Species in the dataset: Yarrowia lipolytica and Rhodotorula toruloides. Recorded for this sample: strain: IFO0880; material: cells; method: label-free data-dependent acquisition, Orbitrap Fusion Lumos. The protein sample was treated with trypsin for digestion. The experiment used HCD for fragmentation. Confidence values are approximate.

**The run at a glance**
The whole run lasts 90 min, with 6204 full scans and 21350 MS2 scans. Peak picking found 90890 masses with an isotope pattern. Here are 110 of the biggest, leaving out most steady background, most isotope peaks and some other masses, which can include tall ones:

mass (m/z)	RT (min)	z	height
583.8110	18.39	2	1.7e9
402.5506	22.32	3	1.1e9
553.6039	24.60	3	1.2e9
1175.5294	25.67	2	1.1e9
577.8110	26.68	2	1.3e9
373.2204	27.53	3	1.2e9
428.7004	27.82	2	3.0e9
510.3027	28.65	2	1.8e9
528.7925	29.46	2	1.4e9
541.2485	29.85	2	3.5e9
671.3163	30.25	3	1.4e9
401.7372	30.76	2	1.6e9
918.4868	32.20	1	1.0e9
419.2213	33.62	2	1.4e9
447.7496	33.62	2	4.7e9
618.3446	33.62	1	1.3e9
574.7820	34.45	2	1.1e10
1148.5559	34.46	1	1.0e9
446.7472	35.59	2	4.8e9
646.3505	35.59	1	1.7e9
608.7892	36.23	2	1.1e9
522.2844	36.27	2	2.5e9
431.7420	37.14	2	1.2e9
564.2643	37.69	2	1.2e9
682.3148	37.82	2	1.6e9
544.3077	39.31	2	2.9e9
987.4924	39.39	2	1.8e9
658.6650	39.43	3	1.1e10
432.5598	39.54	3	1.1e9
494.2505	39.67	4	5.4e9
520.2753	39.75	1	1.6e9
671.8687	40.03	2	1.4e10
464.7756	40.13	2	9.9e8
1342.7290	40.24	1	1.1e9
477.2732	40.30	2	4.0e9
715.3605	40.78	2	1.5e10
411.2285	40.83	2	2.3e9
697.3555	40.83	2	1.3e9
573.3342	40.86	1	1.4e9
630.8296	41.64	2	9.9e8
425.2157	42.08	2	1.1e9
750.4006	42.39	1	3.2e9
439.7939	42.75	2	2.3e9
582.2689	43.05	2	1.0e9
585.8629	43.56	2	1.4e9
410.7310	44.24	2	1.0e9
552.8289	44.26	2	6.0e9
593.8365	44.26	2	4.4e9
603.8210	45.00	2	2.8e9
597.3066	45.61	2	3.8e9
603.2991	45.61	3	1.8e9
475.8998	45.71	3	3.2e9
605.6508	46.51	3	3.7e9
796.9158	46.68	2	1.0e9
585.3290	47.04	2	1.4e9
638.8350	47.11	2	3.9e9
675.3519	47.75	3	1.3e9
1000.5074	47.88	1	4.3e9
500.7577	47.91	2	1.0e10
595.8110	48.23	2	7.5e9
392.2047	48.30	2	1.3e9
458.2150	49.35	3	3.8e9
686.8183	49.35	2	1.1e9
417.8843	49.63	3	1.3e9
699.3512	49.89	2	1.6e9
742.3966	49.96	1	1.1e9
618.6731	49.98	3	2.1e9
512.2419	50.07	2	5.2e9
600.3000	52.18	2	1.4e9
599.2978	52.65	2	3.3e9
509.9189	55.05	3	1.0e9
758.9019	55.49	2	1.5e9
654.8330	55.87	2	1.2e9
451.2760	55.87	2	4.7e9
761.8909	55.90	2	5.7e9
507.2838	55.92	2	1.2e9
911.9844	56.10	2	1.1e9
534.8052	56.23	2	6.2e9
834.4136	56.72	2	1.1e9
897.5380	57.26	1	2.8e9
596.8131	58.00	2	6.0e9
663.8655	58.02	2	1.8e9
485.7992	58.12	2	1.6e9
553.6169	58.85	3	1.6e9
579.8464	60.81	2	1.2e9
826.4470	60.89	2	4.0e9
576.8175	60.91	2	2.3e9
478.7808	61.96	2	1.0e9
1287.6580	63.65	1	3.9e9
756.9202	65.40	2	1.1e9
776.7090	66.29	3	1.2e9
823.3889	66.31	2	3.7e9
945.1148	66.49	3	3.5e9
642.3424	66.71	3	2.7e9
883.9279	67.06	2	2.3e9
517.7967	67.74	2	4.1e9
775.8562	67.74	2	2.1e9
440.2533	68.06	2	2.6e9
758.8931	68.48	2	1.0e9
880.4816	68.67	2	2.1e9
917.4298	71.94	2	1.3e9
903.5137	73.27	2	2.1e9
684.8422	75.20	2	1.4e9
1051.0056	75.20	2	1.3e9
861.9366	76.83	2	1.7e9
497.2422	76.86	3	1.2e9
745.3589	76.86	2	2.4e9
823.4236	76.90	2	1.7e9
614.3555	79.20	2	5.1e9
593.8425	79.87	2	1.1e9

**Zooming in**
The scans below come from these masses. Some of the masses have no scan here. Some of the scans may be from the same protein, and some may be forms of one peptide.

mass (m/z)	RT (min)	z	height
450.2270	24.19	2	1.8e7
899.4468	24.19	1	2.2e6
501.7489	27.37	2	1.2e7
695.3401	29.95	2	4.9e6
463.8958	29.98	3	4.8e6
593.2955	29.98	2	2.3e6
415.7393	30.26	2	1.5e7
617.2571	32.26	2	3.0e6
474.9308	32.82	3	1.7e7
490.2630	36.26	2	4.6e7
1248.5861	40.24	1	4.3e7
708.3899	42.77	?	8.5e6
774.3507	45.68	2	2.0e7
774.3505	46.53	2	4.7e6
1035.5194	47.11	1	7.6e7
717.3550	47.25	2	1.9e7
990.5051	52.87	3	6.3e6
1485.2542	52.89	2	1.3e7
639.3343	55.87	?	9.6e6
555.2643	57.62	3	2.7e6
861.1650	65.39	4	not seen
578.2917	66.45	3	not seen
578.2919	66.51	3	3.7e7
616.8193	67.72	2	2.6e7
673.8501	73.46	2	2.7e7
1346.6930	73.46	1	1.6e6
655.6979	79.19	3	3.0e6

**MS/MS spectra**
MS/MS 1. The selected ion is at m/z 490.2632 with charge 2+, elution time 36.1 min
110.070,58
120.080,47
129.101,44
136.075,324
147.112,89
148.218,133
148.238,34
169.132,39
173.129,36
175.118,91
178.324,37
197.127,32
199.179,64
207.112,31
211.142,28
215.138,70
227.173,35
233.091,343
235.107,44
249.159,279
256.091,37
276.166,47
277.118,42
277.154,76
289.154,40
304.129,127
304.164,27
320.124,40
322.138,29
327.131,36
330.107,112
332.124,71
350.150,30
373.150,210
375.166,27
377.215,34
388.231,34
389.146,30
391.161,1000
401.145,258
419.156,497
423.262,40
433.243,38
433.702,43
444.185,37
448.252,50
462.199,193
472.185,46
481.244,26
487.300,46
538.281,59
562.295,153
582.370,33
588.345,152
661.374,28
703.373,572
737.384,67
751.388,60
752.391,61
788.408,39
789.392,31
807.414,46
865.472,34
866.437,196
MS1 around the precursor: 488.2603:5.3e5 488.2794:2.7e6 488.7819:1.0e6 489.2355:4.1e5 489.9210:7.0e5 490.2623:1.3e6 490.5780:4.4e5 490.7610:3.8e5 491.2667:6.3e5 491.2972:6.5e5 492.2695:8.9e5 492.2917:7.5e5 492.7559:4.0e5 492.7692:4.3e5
Best match: LYDTVNVR (90%)
Ion assignments: y6 703.37, imm. Y 136.08, a2 249.16, y7 866.44, y5 588.35, y1 175.12, b2 277.15, y4 487.30, y3 388.23

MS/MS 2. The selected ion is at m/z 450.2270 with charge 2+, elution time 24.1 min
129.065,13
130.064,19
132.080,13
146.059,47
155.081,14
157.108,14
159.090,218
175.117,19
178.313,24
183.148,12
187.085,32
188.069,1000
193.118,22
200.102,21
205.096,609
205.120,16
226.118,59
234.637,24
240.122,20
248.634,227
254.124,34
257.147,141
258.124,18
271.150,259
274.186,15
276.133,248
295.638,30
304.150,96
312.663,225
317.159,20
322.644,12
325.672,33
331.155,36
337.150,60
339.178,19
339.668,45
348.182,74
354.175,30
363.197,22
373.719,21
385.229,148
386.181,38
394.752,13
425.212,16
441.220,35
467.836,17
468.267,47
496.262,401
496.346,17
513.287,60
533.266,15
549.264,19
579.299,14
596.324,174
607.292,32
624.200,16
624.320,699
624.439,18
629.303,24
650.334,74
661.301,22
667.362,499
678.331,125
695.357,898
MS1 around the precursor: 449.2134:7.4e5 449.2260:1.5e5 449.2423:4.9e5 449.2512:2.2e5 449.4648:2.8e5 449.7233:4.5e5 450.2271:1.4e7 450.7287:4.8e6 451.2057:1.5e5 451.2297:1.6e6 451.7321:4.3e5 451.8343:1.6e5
Best match: RNPQQAW (90%)
Ion assignments: b6 695.36, b5 624.32, y1 205.10, a6 667.36, b4 496.26, b2 271.15, y2 276.13, b4++ 248.63, b5++ 312.66, imm. W 159.09, a5 596.32, b6-NH3 678.33, b5-NH3++ 304.15, b6++ 348.18, int. PQ 226.12, a4 468.27, b6-NH3++ 339.67, y3-H2O 386.18, p-H2O++ 441.22, b2-NH3 254.12, b5-NH3 607.29, y1-H2O 187.09, int. PQQ 354.18, y5 629.30, int. QA 200.10, b4-NH3++ 240.12, b6-H2O++ 339.18, y2-H2O 258.12, int. PQQA 425.21

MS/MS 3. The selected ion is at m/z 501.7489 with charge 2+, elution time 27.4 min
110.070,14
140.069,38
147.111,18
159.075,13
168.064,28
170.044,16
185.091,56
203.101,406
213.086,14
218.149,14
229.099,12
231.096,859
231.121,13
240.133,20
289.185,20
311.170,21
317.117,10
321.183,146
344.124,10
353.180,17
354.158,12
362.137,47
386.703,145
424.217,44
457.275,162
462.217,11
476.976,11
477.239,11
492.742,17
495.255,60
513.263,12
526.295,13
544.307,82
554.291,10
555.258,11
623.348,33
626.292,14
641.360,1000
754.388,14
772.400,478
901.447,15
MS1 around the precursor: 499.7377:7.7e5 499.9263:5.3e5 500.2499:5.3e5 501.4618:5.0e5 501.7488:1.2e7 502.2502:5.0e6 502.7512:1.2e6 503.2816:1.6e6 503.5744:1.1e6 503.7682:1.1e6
Best match: TEMPSPAAAK (99%)
Ion assignments: y7 641.36, b2 231.10, y8 772.40, a2 203.10, y5 457.28, y7++ 321.18, y8++ 386.70, y6 544.31, int. PSPAAA 495.26, int. PS 185.09, b3 362.14, int. PSPAA 424.22, y7-H2O 623.35, int. PAAA 311.17, y3 289.19, int. PAA 240.13, y1 147.11, p-H2O++ 492.74, int. PSPA 353.18, y9 901.45, b2-H2O 213.09, y8-H2O 754.39, y2 218.15, y6-H2O 526.30, int. MP 229.10, b3-H2O 344.12

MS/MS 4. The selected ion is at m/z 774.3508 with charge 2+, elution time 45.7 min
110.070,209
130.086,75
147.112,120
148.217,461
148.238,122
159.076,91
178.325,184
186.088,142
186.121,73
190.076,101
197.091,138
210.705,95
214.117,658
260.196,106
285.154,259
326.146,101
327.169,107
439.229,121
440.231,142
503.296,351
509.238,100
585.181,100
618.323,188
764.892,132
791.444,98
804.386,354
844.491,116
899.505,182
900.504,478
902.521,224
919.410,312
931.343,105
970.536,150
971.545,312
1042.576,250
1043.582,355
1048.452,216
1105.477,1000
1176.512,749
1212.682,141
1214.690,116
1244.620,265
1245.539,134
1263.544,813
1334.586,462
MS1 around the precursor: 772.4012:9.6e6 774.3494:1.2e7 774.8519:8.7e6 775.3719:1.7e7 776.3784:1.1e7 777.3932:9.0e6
Best match: VNASAGEDGEDGWLK (99%)
Ion assignments: y10 1105.48, y12 1263.54, y11 1176.51, b2 214.12, y13 1334.59, y7 804.39, y4 503.30, y8 919.41, b3 285.15, y9 1048.45, y5 618.32, int. NA 186.09, b2-NH3 197.09, y12-H2O 1245.54, y1 147.11, y2 260.20, int. AS 159.08, y1-NH3 130.09, a2 186.12

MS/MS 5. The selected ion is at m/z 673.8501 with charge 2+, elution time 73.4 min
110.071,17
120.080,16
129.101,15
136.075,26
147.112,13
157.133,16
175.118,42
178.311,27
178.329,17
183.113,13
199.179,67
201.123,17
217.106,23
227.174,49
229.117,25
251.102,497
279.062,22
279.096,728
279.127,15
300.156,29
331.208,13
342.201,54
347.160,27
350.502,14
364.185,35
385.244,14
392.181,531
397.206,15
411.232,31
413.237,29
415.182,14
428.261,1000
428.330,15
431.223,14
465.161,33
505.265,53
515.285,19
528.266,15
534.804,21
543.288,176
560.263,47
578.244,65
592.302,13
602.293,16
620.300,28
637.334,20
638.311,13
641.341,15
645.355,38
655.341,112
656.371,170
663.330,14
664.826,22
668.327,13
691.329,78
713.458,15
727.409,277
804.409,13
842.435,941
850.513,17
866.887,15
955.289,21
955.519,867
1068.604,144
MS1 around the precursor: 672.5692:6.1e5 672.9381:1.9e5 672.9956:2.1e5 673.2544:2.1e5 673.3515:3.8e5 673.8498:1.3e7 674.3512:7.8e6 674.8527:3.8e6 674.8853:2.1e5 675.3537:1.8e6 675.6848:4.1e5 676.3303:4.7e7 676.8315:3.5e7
Best match: DYIIDAIDPGVR (99%)
Ion assignments: y4 428.26, y8 842.44, y9 955.52, b2 279.10, b3 392.18, a2 251.10, y7 727.41, y5 543.29, y6 656.37, y10 1068.60, b6 691.33, int. II-CO 199.18, int. IID 342.20, b4 505.27, int. II 227.17, y1 175.12, a3 364.19, y4-NH3 411.23, int. IDA 300.16, int. IIDA 413.24, imm. Y 136.08, int. ID 229.12, y10++ 534.80, int. ID-CO 201.12, int. AIDP 397.21, a6 663.33, int. DAID 415.18, y3 331.21, b7 804.41

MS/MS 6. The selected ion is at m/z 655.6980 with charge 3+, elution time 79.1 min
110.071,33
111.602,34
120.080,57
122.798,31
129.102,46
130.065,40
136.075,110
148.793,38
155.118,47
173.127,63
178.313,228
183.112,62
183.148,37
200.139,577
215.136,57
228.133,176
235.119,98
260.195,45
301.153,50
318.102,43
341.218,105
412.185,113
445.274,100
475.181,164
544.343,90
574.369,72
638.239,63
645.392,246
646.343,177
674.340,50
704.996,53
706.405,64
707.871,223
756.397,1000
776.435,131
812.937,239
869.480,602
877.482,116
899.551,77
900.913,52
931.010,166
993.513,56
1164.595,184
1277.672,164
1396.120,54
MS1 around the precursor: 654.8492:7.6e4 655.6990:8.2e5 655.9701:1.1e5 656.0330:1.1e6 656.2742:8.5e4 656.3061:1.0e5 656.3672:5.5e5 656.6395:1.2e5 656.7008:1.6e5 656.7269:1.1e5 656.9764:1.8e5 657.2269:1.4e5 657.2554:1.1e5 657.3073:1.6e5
Best match: NLLLPHIDATTMTVGQLK (99%)
Ion assignments: y14++ 756.40, y16++ 869.48, a2 200.14, y6 645.39, y15++ 812.94, y13++ 707.87, y11 1164.60, b2 228.13, y12 1277.67, y7 776.44, y8 877.48, b3 341.22, y4 445.27, int. PH 235.12, y5 544.34, y1-H2O 129.10, y2 260.20, imm. H 110.07

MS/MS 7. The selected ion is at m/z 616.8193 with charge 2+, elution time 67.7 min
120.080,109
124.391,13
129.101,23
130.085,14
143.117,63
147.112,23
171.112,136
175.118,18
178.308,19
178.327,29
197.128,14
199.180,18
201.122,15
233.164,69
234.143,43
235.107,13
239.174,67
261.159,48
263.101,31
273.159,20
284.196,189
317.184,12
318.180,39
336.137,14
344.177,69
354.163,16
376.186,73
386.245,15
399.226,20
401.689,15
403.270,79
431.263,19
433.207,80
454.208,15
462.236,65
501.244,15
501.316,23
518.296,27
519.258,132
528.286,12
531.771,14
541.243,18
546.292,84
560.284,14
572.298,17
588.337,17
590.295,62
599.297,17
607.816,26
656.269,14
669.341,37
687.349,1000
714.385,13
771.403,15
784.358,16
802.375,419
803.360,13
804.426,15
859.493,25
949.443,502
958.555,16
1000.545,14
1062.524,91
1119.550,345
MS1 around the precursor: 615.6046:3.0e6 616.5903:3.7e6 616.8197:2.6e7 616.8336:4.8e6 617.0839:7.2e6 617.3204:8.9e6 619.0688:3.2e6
Best match: IGLFDPAGPMSK (99%)
Ion assignments: y7 687.35, y9 949.44, y8 802.38, y11 1119.55, b3 284.20, b2 171.11, y5 519.26, imm. F 120.08, y10 1062.52, b5 546.29, int. GLFD 433.21, a4 403.27, int. LFD 376.19, int. LF-CO 233.16, y7++ 344.18, y4 462.24, a2 143.12, y6 590.30, int. LF 261.16, y2 234.14, int. GLF 318.18, y7-H2O 669.34, int. FD 263.10, a5 518.30, p-H2O++ 607.82, y1-H2O 129.10, y1 147.11, b4 431.26, int. PAGPMS 541.24, y8-H2O 784.36, y5-H2O 501.24, y8++ 401.69, int. PAGPM 454.21, b8 771.40, y11++ 560.28, y1-NH3 130.09, y10++ 531.77, b7 714.39, int. FD-CO 235.11, b5-H2O 528.29

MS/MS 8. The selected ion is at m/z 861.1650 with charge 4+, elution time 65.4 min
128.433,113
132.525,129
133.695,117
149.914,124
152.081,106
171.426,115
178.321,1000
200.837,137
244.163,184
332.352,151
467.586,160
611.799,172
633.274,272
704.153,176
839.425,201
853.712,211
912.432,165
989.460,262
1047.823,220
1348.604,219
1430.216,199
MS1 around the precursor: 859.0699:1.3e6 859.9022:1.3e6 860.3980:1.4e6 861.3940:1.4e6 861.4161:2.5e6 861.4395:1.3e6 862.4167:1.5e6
Best match: no reliable match

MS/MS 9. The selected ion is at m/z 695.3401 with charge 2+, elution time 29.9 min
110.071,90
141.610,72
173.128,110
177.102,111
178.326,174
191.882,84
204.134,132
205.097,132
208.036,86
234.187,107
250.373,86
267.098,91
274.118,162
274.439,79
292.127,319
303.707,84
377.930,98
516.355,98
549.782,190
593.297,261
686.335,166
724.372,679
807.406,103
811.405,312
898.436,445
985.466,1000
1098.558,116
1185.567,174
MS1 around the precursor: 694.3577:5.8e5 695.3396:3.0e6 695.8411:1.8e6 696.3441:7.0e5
Best match: GFSISSSPASHQGK (99%)
Ion assignments: y10 985.47, y7 724.37, y9 898.44, b3 292.13, y8 811.41, y12++ 593.30, y11++ 549.78, y12 1185.57, p-H2O++ 686.34, b3-H2O 274.12, b2 205.10, y2 204.13, y11 1098.56, a2 177.10, imm. H 110.07

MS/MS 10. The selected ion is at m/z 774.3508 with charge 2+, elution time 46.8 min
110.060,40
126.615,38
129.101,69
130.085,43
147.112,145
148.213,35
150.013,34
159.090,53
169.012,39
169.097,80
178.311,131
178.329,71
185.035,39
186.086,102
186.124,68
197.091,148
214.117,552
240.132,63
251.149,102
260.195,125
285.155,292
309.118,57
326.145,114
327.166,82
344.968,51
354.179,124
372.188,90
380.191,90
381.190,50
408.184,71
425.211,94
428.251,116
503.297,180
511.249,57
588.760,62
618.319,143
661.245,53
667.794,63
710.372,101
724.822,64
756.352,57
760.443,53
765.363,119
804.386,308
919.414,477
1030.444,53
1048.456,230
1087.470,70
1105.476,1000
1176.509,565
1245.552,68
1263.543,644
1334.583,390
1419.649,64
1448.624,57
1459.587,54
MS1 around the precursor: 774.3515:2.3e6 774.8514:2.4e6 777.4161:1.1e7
The same precursor as scan 4. Recurring here: scan 4's y5, y7, y8, y9, y10, y11, y12 and y13.
Best match: VNASAGEDGEDGWLK (99%)
Ion assignments: y10 1105.48, y12 1263.54, y11 1176.51, b2 214.12, y8 919.41, y13 1334.58, y7 804.39, b3 285.16, y9 1048.46, y4 503.30, b2-NH3 197.09, y1 147.11, y5 618.32, y2 260.20, b4-H2O 354.18, int. NA 186.09, b5-H2O 425.21, b4 372.19, y10-H2O 1087.47, y1-H2O 129.10, a2 186.12, y14++ 724.82, y13++ 667.79, y11++ 588.76, y14 1448.62, y9-H2O 1030.44, imm. W 159.09, y1-NH3 130.09

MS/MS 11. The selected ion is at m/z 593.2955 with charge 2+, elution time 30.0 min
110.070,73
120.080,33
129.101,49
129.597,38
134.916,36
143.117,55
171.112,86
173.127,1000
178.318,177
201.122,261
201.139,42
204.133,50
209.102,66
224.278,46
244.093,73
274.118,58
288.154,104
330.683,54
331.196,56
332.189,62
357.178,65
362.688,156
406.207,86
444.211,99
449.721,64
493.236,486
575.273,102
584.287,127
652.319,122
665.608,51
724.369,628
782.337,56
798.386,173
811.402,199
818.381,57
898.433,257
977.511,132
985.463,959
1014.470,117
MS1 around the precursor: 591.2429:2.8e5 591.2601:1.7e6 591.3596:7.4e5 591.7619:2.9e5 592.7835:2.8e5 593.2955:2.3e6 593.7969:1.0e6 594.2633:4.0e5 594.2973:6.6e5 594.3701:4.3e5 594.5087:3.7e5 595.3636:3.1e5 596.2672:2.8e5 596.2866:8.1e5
Relative to scan 9, the neutral mass is about 204.09 Da lighter. The two peak together, so the shorter may have broken off the longer in the ion source. Shared peaks include that scan's y2, y7, y8, y9 and y10.
Best match: SISSSPASHQGK (99%)
Ion assignments: a2 173.13, y10 985.46, y7 724.37, y10++ 493.24, b2 201.12, y9 898.43, y8 811.40, y7++ 362.69, p-H2O++ 584.29, b3 288.15, b5-H2O 444.21, y8++ 406.21, imm. H 110.07, b4-H2O 357.18, y9++ 449.72, y3 332.19, y2 204.13, y1-H2O 129.10

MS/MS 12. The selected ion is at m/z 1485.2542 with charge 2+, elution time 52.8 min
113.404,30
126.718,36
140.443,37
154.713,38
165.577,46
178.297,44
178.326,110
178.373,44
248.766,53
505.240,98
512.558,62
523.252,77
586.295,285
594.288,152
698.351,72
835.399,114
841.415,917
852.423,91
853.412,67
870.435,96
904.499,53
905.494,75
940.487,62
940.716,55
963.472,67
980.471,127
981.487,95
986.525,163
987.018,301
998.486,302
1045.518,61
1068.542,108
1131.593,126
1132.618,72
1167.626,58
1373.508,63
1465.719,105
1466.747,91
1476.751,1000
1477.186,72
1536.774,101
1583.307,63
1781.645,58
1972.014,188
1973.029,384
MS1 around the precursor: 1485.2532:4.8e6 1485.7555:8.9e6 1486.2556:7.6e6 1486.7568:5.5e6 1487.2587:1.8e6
Best match: QPAATAASTAQPPAAVAGGPSVGAVPGTPGQER (90%)
Ion assignments: p-NH3++ 1476.75, y8 841.42, y22 isotope 1973.03, b11 998.49, y22++ isotope 987.02, y5 586.30, y22 1972.01, y22++ 986.53, b7-NH3 594.29, b11-H2O 980.47, y11 1068.54, y16 1465.72, y17 1536.77, b10 870.44, b10-H2O 852.42, b6-NH3 523.25, b8 698.35, b10-NH3 853.41, y9 940.49, y12 1167.63

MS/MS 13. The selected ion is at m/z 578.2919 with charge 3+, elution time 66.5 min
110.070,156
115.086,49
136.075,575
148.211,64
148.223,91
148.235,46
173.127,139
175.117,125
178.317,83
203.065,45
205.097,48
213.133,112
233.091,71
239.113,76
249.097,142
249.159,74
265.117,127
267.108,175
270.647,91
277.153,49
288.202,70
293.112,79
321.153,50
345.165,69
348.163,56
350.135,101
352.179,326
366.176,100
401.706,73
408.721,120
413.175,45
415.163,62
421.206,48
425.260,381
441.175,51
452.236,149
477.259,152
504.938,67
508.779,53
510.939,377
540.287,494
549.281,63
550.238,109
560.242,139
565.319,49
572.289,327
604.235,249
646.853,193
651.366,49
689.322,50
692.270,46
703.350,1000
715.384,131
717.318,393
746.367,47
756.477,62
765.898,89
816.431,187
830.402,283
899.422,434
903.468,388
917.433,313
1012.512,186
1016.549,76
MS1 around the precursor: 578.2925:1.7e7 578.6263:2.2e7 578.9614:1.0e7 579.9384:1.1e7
Best match: SDTHYLLSIYDHLR (99%)
Ion assignments: y5 703.35, imm. Y 136.08, y4 540.29, b8-H2O 899.42, b6 717.32, y7 903.47, y3 425.26, y12+++ 510.94, p-H2O+++ 572.29, y5++ 352.18, b8 917.43, b7 830.40, b5 604.24, y10++ 646.85, y6 816.43, b9-H2O 1012.51, imm. H 110.07, y11+++ 477.26, y7++ 452.24, y11++ 715.38, y1 175.12, y6++ 408.72, y3++ 213.13, int. DHL 366.18, y4++ 270.65, y12++ 765.90, int. TH 239.11, y8 1016.55, int. YL-CO 249.16, y2 288.20, y13+++ 549.28, y8++ 508.78, b4 441.18, a6 689.32, int. YL 277.15, y9++ 565.32, a4 413.18, b2 203.07

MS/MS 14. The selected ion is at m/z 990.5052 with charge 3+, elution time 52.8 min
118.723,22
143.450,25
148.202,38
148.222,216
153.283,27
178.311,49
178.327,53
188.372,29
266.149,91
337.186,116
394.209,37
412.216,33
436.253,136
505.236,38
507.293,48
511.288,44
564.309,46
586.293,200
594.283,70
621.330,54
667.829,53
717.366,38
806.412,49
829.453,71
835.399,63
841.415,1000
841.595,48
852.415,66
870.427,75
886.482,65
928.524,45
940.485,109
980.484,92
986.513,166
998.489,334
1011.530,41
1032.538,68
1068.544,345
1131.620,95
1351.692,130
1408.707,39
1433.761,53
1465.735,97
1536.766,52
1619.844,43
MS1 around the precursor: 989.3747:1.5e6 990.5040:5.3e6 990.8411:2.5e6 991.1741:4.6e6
Same neutral mass as scan 12, at another charge and at about the same time. Shared peaks include that scan's b11, y5, y8, y9, y11, y16, y17 and y22++.
Best match: QPAATAASTAQPPAAVAGGPSVGAVPGTPGQER (90%)
Ion assignments: y8 841.42, y11 1068.54, b11 998.49, y5 586.29, y22++ 986.51, int. PPAAV 436.25, y14 1351.69, int. PPAA 337.19, y9 940.49, y16 1465.74, b11-H2O 980.48, int. PPA 266.15, b10 870.43, b7-NH3 594.28, b10-H2O 852.42, y14-NH3++ 667.83, y17 1536.77, int. PPAAVA 507.29, int. PSVGAV 511.29, y10 1011.53, y15 1408.71, int. AQPP 394.21, int. PAATA 412.22

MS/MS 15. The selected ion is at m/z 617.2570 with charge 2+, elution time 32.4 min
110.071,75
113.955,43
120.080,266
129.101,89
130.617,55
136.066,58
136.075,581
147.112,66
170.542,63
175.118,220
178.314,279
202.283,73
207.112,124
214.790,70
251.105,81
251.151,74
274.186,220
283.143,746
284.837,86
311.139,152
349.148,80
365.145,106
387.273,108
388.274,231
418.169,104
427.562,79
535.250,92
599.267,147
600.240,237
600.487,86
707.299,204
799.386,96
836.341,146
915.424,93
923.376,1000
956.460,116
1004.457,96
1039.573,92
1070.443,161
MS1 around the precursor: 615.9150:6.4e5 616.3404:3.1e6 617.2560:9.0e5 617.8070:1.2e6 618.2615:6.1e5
Best match: YFSEGDMQEK (99%)
Ion assignments: y8 923.38, a2 283.14, imm. Y 136.08, imm. F 120.08, y6 707.30, y9 1070.44, b2 311.14, y7 836.34, y4 535.25, y1-H2O 129.10, y1 147.11

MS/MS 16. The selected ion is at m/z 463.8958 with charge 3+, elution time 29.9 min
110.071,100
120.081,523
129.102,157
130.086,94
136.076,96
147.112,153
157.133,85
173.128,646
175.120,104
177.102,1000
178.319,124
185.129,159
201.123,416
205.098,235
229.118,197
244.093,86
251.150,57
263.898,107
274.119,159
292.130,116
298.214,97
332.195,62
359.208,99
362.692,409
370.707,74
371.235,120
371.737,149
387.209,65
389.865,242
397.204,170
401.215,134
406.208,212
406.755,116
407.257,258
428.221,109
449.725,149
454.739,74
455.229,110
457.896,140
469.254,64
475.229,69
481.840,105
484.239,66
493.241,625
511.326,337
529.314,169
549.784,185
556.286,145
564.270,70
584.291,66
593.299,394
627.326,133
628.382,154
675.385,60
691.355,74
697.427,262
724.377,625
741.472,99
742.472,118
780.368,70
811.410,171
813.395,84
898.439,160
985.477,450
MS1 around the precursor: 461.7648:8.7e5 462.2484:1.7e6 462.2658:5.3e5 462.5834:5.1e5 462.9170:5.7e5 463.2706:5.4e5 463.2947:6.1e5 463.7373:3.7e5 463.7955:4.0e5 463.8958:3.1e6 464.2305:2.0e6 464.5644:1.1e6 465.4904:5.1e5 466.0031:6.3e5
The same neutral mass as scan 9, at another charge and at about the same time. The peaks in common include that scan's b2, b3, y7, y8, y9, y10, y11++ and y12++.
Best match: GFSISSSPASHQGK (99%)
Ion assignments: a2 177.10, int. SI-CO 173.13, y7 724.38, y10++ 493.24, imm. F 120.08, y10 985.48, int. SI 201.12, y7++ 362.69, y12++ 593.30, b2 205.10, y8++ 406.21, y11++ 549.78, y8 811.41, y8-H2O++ 397.20, y9 898.44, b3-H2O 274.12, y1-H2O 129.10, y1 147.11, y9++ 449.73, y5 556.29, p-H2O+++ 457.90, y6 627.33, b3 292.13, imm. H 110.07, y1-NH3 130.09, y10-H2O++ 484.24, y12-H2O++ 584.29, b4-H2O 387.21, y4 469.25, y3 332.20

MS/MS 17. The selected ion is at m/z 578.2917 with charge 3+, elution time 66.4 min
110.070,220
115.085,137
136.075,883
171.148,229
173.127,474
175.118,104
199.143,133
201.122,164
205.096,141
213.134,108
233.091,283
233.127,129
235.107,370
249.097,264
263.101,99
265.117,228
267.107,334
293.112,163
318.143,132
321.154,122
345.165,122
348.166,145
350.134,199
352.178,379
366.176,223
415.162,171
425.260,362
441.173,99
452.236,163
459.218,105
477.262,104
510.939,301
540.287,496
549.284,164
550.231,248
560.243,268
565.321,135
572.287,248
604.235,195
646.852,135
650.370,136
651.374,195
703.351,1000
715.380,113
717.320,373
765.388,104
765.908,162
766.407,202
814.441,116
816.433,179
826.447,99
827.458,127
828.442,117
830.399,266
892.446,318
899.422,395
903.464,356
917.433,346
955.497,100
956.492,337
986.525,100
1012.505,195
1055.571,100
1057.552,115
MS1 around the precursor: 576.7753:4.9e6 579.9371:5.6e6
The same precursor as scan 13 and at about the same time. The peaks in common include scan 13's y7, y7++, y9++, y10++, y11++, y12++, y12+++ and y13+++.
Best match: SDTHYLLSIYDHLR (99%)
Ion assignments: y5 703.35, imm. Y 136.08, y4 540.29, int. LS-CO 173.13, b8-H2O 899.42, y5++ 352.18, b6 717.32, y3 425.26, y7 903.46, b8 917.43, y12+++ 510.94, b7 830.40, p-H2O+++ 572.29, int. DHL 366.18, imm. H 110.07, y12++ isotope 766.41, b5 604.24, b9-H2O 1012.51, y6 816.43, y13+++ 549.28, int. LS 201.12, y7++ 452.24, y12++ 765.91, y10++ 646.85, y9++ 565.32, y11++ 715.38, y3++ 213.13, b8++ 459.22, y1 175.12, b4 441.17

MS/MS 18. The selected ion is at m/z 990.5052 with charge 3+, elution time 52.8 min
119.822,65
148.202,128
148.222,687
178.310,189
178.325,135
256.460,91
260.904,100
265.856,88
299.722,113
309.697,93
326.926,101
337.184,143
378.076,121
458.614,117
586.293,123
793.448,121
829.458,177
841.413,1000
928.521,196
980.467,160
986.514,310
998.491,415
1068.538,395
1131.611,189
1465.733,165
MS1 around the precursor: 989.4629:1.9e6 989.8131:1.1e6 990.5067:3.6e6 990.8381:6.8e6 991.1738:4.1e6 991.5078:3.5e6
The same precursor as scan 14 and at about the same time. The peaks in common include scan 14's b11, y5, y8, y11, y16 and y22++.
Best match: QPAATAASTAQPPAAVAGGPSVGAVPGTPGQER (60%); alternatively anything else (40%)
Ion assignments: y8 841.41, b11 998.49, y11 1068.54, y22++ 986.51, y16 1465.73, int. PPAA 337.18, y5 586.29

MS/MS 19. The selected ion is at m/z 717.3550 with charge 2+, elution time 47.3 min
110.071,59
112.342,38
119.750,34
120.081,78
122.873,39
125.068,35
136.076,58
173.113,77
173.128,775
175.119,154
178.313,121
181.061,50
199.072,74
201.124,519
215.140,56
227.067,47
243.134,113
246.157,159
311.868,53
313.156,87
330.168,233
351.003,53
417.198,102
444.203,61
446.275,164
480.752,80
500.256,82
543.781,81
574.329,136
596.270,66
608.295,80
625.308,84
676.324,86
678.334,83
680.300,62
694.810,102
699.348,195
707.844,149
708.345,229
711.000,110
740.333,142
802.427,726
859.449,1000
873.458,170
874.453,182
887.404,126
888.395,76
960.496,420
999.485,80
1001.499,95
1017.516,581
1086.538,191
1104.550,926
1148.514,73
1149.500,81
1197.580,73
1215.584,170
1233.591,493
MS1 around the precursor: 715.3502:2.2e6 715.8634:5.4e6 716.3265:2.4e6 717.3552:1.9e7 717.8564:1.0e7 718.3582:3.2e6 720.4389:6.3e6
Best match: SLESGTGPMQSLAR (99%)
Ion assignments: y8 859.45, y11 1104.55, a2 173.13, y7 802.43, y10 1017.52, b2 201.12, y12 1233.59, y9 960.50, b3 330.17, y11-H2O 1086.54, y12-H2O 1215.58, y4 446.28, y2 246.16, y1 175.12, y5 574.33, int. LE 243.13, b4 417.20, y10-H2O++ 500.26, y9++ 480.75, y12-H2O++ 608.30, int. LE-CO 215.14

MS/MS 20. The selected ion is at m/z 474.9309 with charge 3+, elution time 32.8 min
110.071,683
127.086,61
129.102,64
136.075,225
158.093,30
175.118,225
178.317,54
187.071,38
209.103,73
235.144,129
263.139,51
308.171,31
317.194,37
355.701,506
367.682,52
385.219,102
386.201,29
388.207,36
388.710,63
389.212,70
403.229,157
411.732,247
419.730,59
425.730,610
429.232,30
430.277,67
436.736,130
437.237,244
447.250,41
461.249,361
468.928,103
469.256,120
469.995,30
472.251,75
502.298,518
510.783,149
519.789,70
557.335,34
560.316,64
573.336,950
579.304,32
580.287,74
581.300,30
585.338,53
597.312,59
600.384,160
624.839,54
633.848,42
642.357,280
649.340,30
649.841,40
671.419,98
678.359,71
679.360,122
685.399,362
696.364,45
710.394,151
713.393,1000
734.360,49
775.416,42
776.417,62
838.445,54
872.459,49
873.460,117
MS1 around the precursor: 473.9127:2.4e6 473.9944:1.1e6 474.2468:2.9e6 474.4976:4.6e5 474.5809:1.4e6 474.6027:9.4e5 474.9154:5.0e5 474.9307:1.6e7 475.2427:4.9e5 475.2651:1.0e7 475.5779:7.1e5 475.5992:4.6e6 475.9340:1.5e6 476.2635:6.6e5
Best match: RLDSLGAHAVVER (99%)
Ion assignments: b7 713.39, y5 573.34, imm. H 110.07, b8++ 425.73, y4 502.30, y6++ 355.70, a7 685.40, b9++ 461.25, b6 642.36, y1 175.12, y3 403.23, y6 710.39, b10++ 510.78, p-NH3+++ 469.26, p-H2O+++ 468.93, b3 385.22, b4 472.25, int. AH 209.10, y10++ 519.79, b11++ 560.32, b2-NH3++ 127.09, y8++ 419.73, b12++ 624.84, y8 838.45, b5 585.34, b7-NH3 696.36, y12++ 633.85, int. HAV 308.17, int. LDSL 429.23, y1-NH3 158.09, y3-NH3 386.20

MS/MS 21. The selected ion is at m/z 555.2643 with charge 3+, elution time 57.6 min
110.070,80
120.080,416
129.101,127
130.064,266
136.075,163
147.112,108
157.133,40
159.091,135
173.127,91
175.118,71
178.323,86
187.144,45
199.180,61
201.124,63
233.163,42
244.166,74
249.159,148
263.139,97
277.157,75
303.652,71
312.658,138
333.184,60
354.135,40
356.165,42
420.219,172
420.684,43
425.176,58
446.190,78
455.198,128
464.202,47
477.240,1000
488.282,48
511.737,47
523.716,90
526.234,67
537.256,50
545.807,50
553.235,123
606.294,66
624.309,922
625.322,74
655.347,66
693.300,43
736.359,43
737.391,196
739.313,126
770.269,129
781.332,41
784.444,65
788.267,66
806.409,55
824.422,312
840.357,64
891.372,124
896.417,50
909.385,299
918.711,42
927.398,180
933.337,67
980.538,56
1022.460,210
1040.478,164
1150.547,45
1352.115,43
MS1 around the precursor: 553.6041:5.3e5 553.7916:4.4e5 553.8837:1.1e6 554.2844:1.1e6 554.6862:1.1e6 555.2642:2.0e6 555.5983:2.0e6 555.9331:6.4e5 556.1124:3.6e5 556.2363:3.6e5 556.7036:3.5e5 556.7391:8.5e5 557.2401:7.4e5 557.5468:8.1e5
Best match: SEHAQWTSLFGSGTR (99%)
Ion assignments: y5 477.24, y6 624.31, imm. F 120.08, y8 824.42, b8-H2O 909.39, b9-H2O 1022.46, y7 737.39, b8 927.40, y4 420.22, b9 1040.48, y6++ 312.66, imm. W 159.09, b8-H2O++ 455.20, b6 739.31, b5 553.24, int. SL-CO 173.13, imm. H 110.07, y6-H2O++ 303.65, y1 175.12, y6-H2O 606.29, b7 840.36, int. SL 201.12, y3 333.18, b4 425.18, y8-H2O 806.41, b9-H2O++ 511.74, b8++ 464.20, b7++ 420.68, b3 354.14

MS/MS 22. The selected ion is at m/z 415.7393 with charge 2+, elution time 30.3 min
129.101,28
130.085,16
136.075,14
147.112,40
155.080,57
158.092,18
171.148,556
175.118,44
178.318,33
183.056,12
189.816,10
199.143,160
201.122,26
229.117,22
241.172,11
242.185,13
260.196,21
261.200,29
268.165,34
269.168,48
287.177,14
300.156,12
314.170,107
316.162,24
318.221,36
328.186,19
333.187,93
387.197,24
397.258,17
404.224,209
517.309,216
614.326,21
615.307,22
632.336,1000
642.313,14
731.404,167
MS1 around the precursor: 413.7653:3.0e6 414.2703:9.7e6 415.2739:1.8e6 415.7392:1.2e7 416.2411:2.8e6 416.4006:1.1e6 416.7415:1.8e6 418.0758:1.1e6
Best match: VVDLAGTR (98%)
Ion assignments: y6 632.34, a2 171.15, y5 517.31, y4 404.22, y7 731.40, b2 199.14, b3 314.17, y3 333.19, y1 175.12, int. DL-CO 201.12, y4-NH3 387.20, y3-NH3 316.16, int. DL 229.12, y6-NH3 615.31, y6-H2O 614.33, int. VDL 328.19, y1-NH3 158.09, int. DLA 300.16

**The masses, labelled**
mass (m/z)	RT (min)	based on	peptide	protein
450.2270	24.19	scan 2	RNPQQAW	Uncharacterized protein (A0A511KHE7)
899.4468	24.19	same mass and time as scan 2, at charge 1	RNPQQAW	Uncharacterized protein (A0A511KHE7)
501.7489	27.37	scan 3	TEMPSPAAAK	RHTO0S23e02146g1_1 (A0A061BQ40)
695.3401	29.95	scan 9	GFSISSSPASHQGK	FGENESH: predicted gene_13.232 protein (A0A0K3CTJ5)
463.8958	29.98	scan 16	GFSISSSPASHQGK	FGENESH: predicted gene_13.232 protein (A0A0K3CTJ5)
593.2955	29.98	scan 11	SISSSPASHQGK	FGENESH: predicted gene_13.232 protein (A0A0K3CTJ5)
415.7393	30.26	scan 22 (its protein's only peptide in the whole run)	VVDLAGTR	Actin regulatory protein (A0A511KK43) (rests on one peptide)
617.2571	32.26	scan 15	YFSEGDMQEK	FGENESH: predicted gene_13.232 protein (A0A0K3CTJ5)
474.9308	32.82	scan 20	RLDSLGAHAVVER	FGENESH: predicted gene_13.232 protein (A0A0K3CTJ5)
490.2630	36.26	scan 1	LYDTVNVR	FGENESH: predicted gene_2.372 protein (A0A0K3C9N0)
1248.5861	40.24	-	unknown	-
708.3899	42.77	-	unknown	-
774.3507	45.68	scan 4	VNASAGEDGEDGWLK	3'-5' exonuclease domain-containing protein (A0A0K3C696)
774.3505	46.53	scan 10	VNASAGEDGEDGWLK	3'-5' exonuclease domain-containing protein (A0A0K3C696)
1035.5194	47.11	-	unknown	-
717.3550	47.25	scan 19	SLESGTGPMQSLAR	RHTO0S23e02146g1_1 (A0A061BQ40)
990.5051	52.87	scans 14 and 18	QPAATAASTAQPPAAVAGGPSVGAVPGTPGQER	FGENESH: predicted gene_2.372 protein (A0A0K3C9N0)
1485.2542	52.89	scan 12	QPAATAASTAQPPAAVAGGPSVGAVPGTPGQER	FGENESH: predicted gene_2.372 protein (A0A0K3C9N0)
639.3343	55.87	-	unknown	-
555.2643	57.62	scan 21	SEHAQWTSLFGSGTR	RHTO0S23e02146g1_1 (A0A061BQ40)
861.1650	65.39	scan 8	unknown	-
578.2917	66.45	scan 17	SDTHYLLSIYDHLR	3'-5' exonuclease domain-containing protein (A0A0K3C696)
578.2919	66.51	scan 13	SDTHYLLSIYDHLR	3'-5' exonuclease domain-containing protein (A0A0K3C696)
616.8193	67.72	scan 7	IGLFDPAGPMSK	RHTO0S23e02146g1_1 (A0A061BQ40)
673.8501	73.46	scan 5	DYIIDAIDPGVR	3'-5' exonuclease domain-containing protein (A0A0K3C696)
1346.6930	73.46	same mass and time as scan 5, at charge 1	DYIIDAIDPGVR	3'-5' exonuclease domain-containing protein (A0A0K3C696)
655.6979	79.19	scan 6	NLLLPHIDATTMTVGQLK	Uncharacterized protein (A0A511KHE7)

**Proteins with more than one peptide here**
- Scans 1, 12 and 14: 2 peptides of FGENESH: predicted gene_2.372 protein (FGENESH: predicted gene_2.372, A0A0K3C9N0). These scans cover residues 550-582 and 947-954 of its 1687 residues. Scan 18 may belong here too.
- Scans 2 and 6: 2 peptides of Uncharacterized protein (Rt10032_c09g3809, A0A511KHE7). These scans cover residues 31-48 and 128-134 of its 134 residues.
- Scans 3, 7, 19 and 21: 4 peptides of RHTO0S23e02146g1_1 (RHTO0S_23e02146g, A0A061BQ40). These scans cover residues 395-406, 483-497, 687-700 and 780-789 of its 831 residues.
- Scans 4, 5, 10, 13 and 17: 3 peptides of 3'-5' exonuclease domain-containing protein (FGENESH: predicted gene_2.234, A0A0K3C696). These scans cover residues 198-212, 327-338 and 431-444 of its 966 residues.
- Scans 9, 11, 15, 16 and 20: 4 peptides of FGENESH: predicted gene_13.232 protein (FGENESH: predicted gene_13.232, A0A0K3CTJ5). These scans cover residues 151-163, 358-367 and 419-432 of its 630 residues.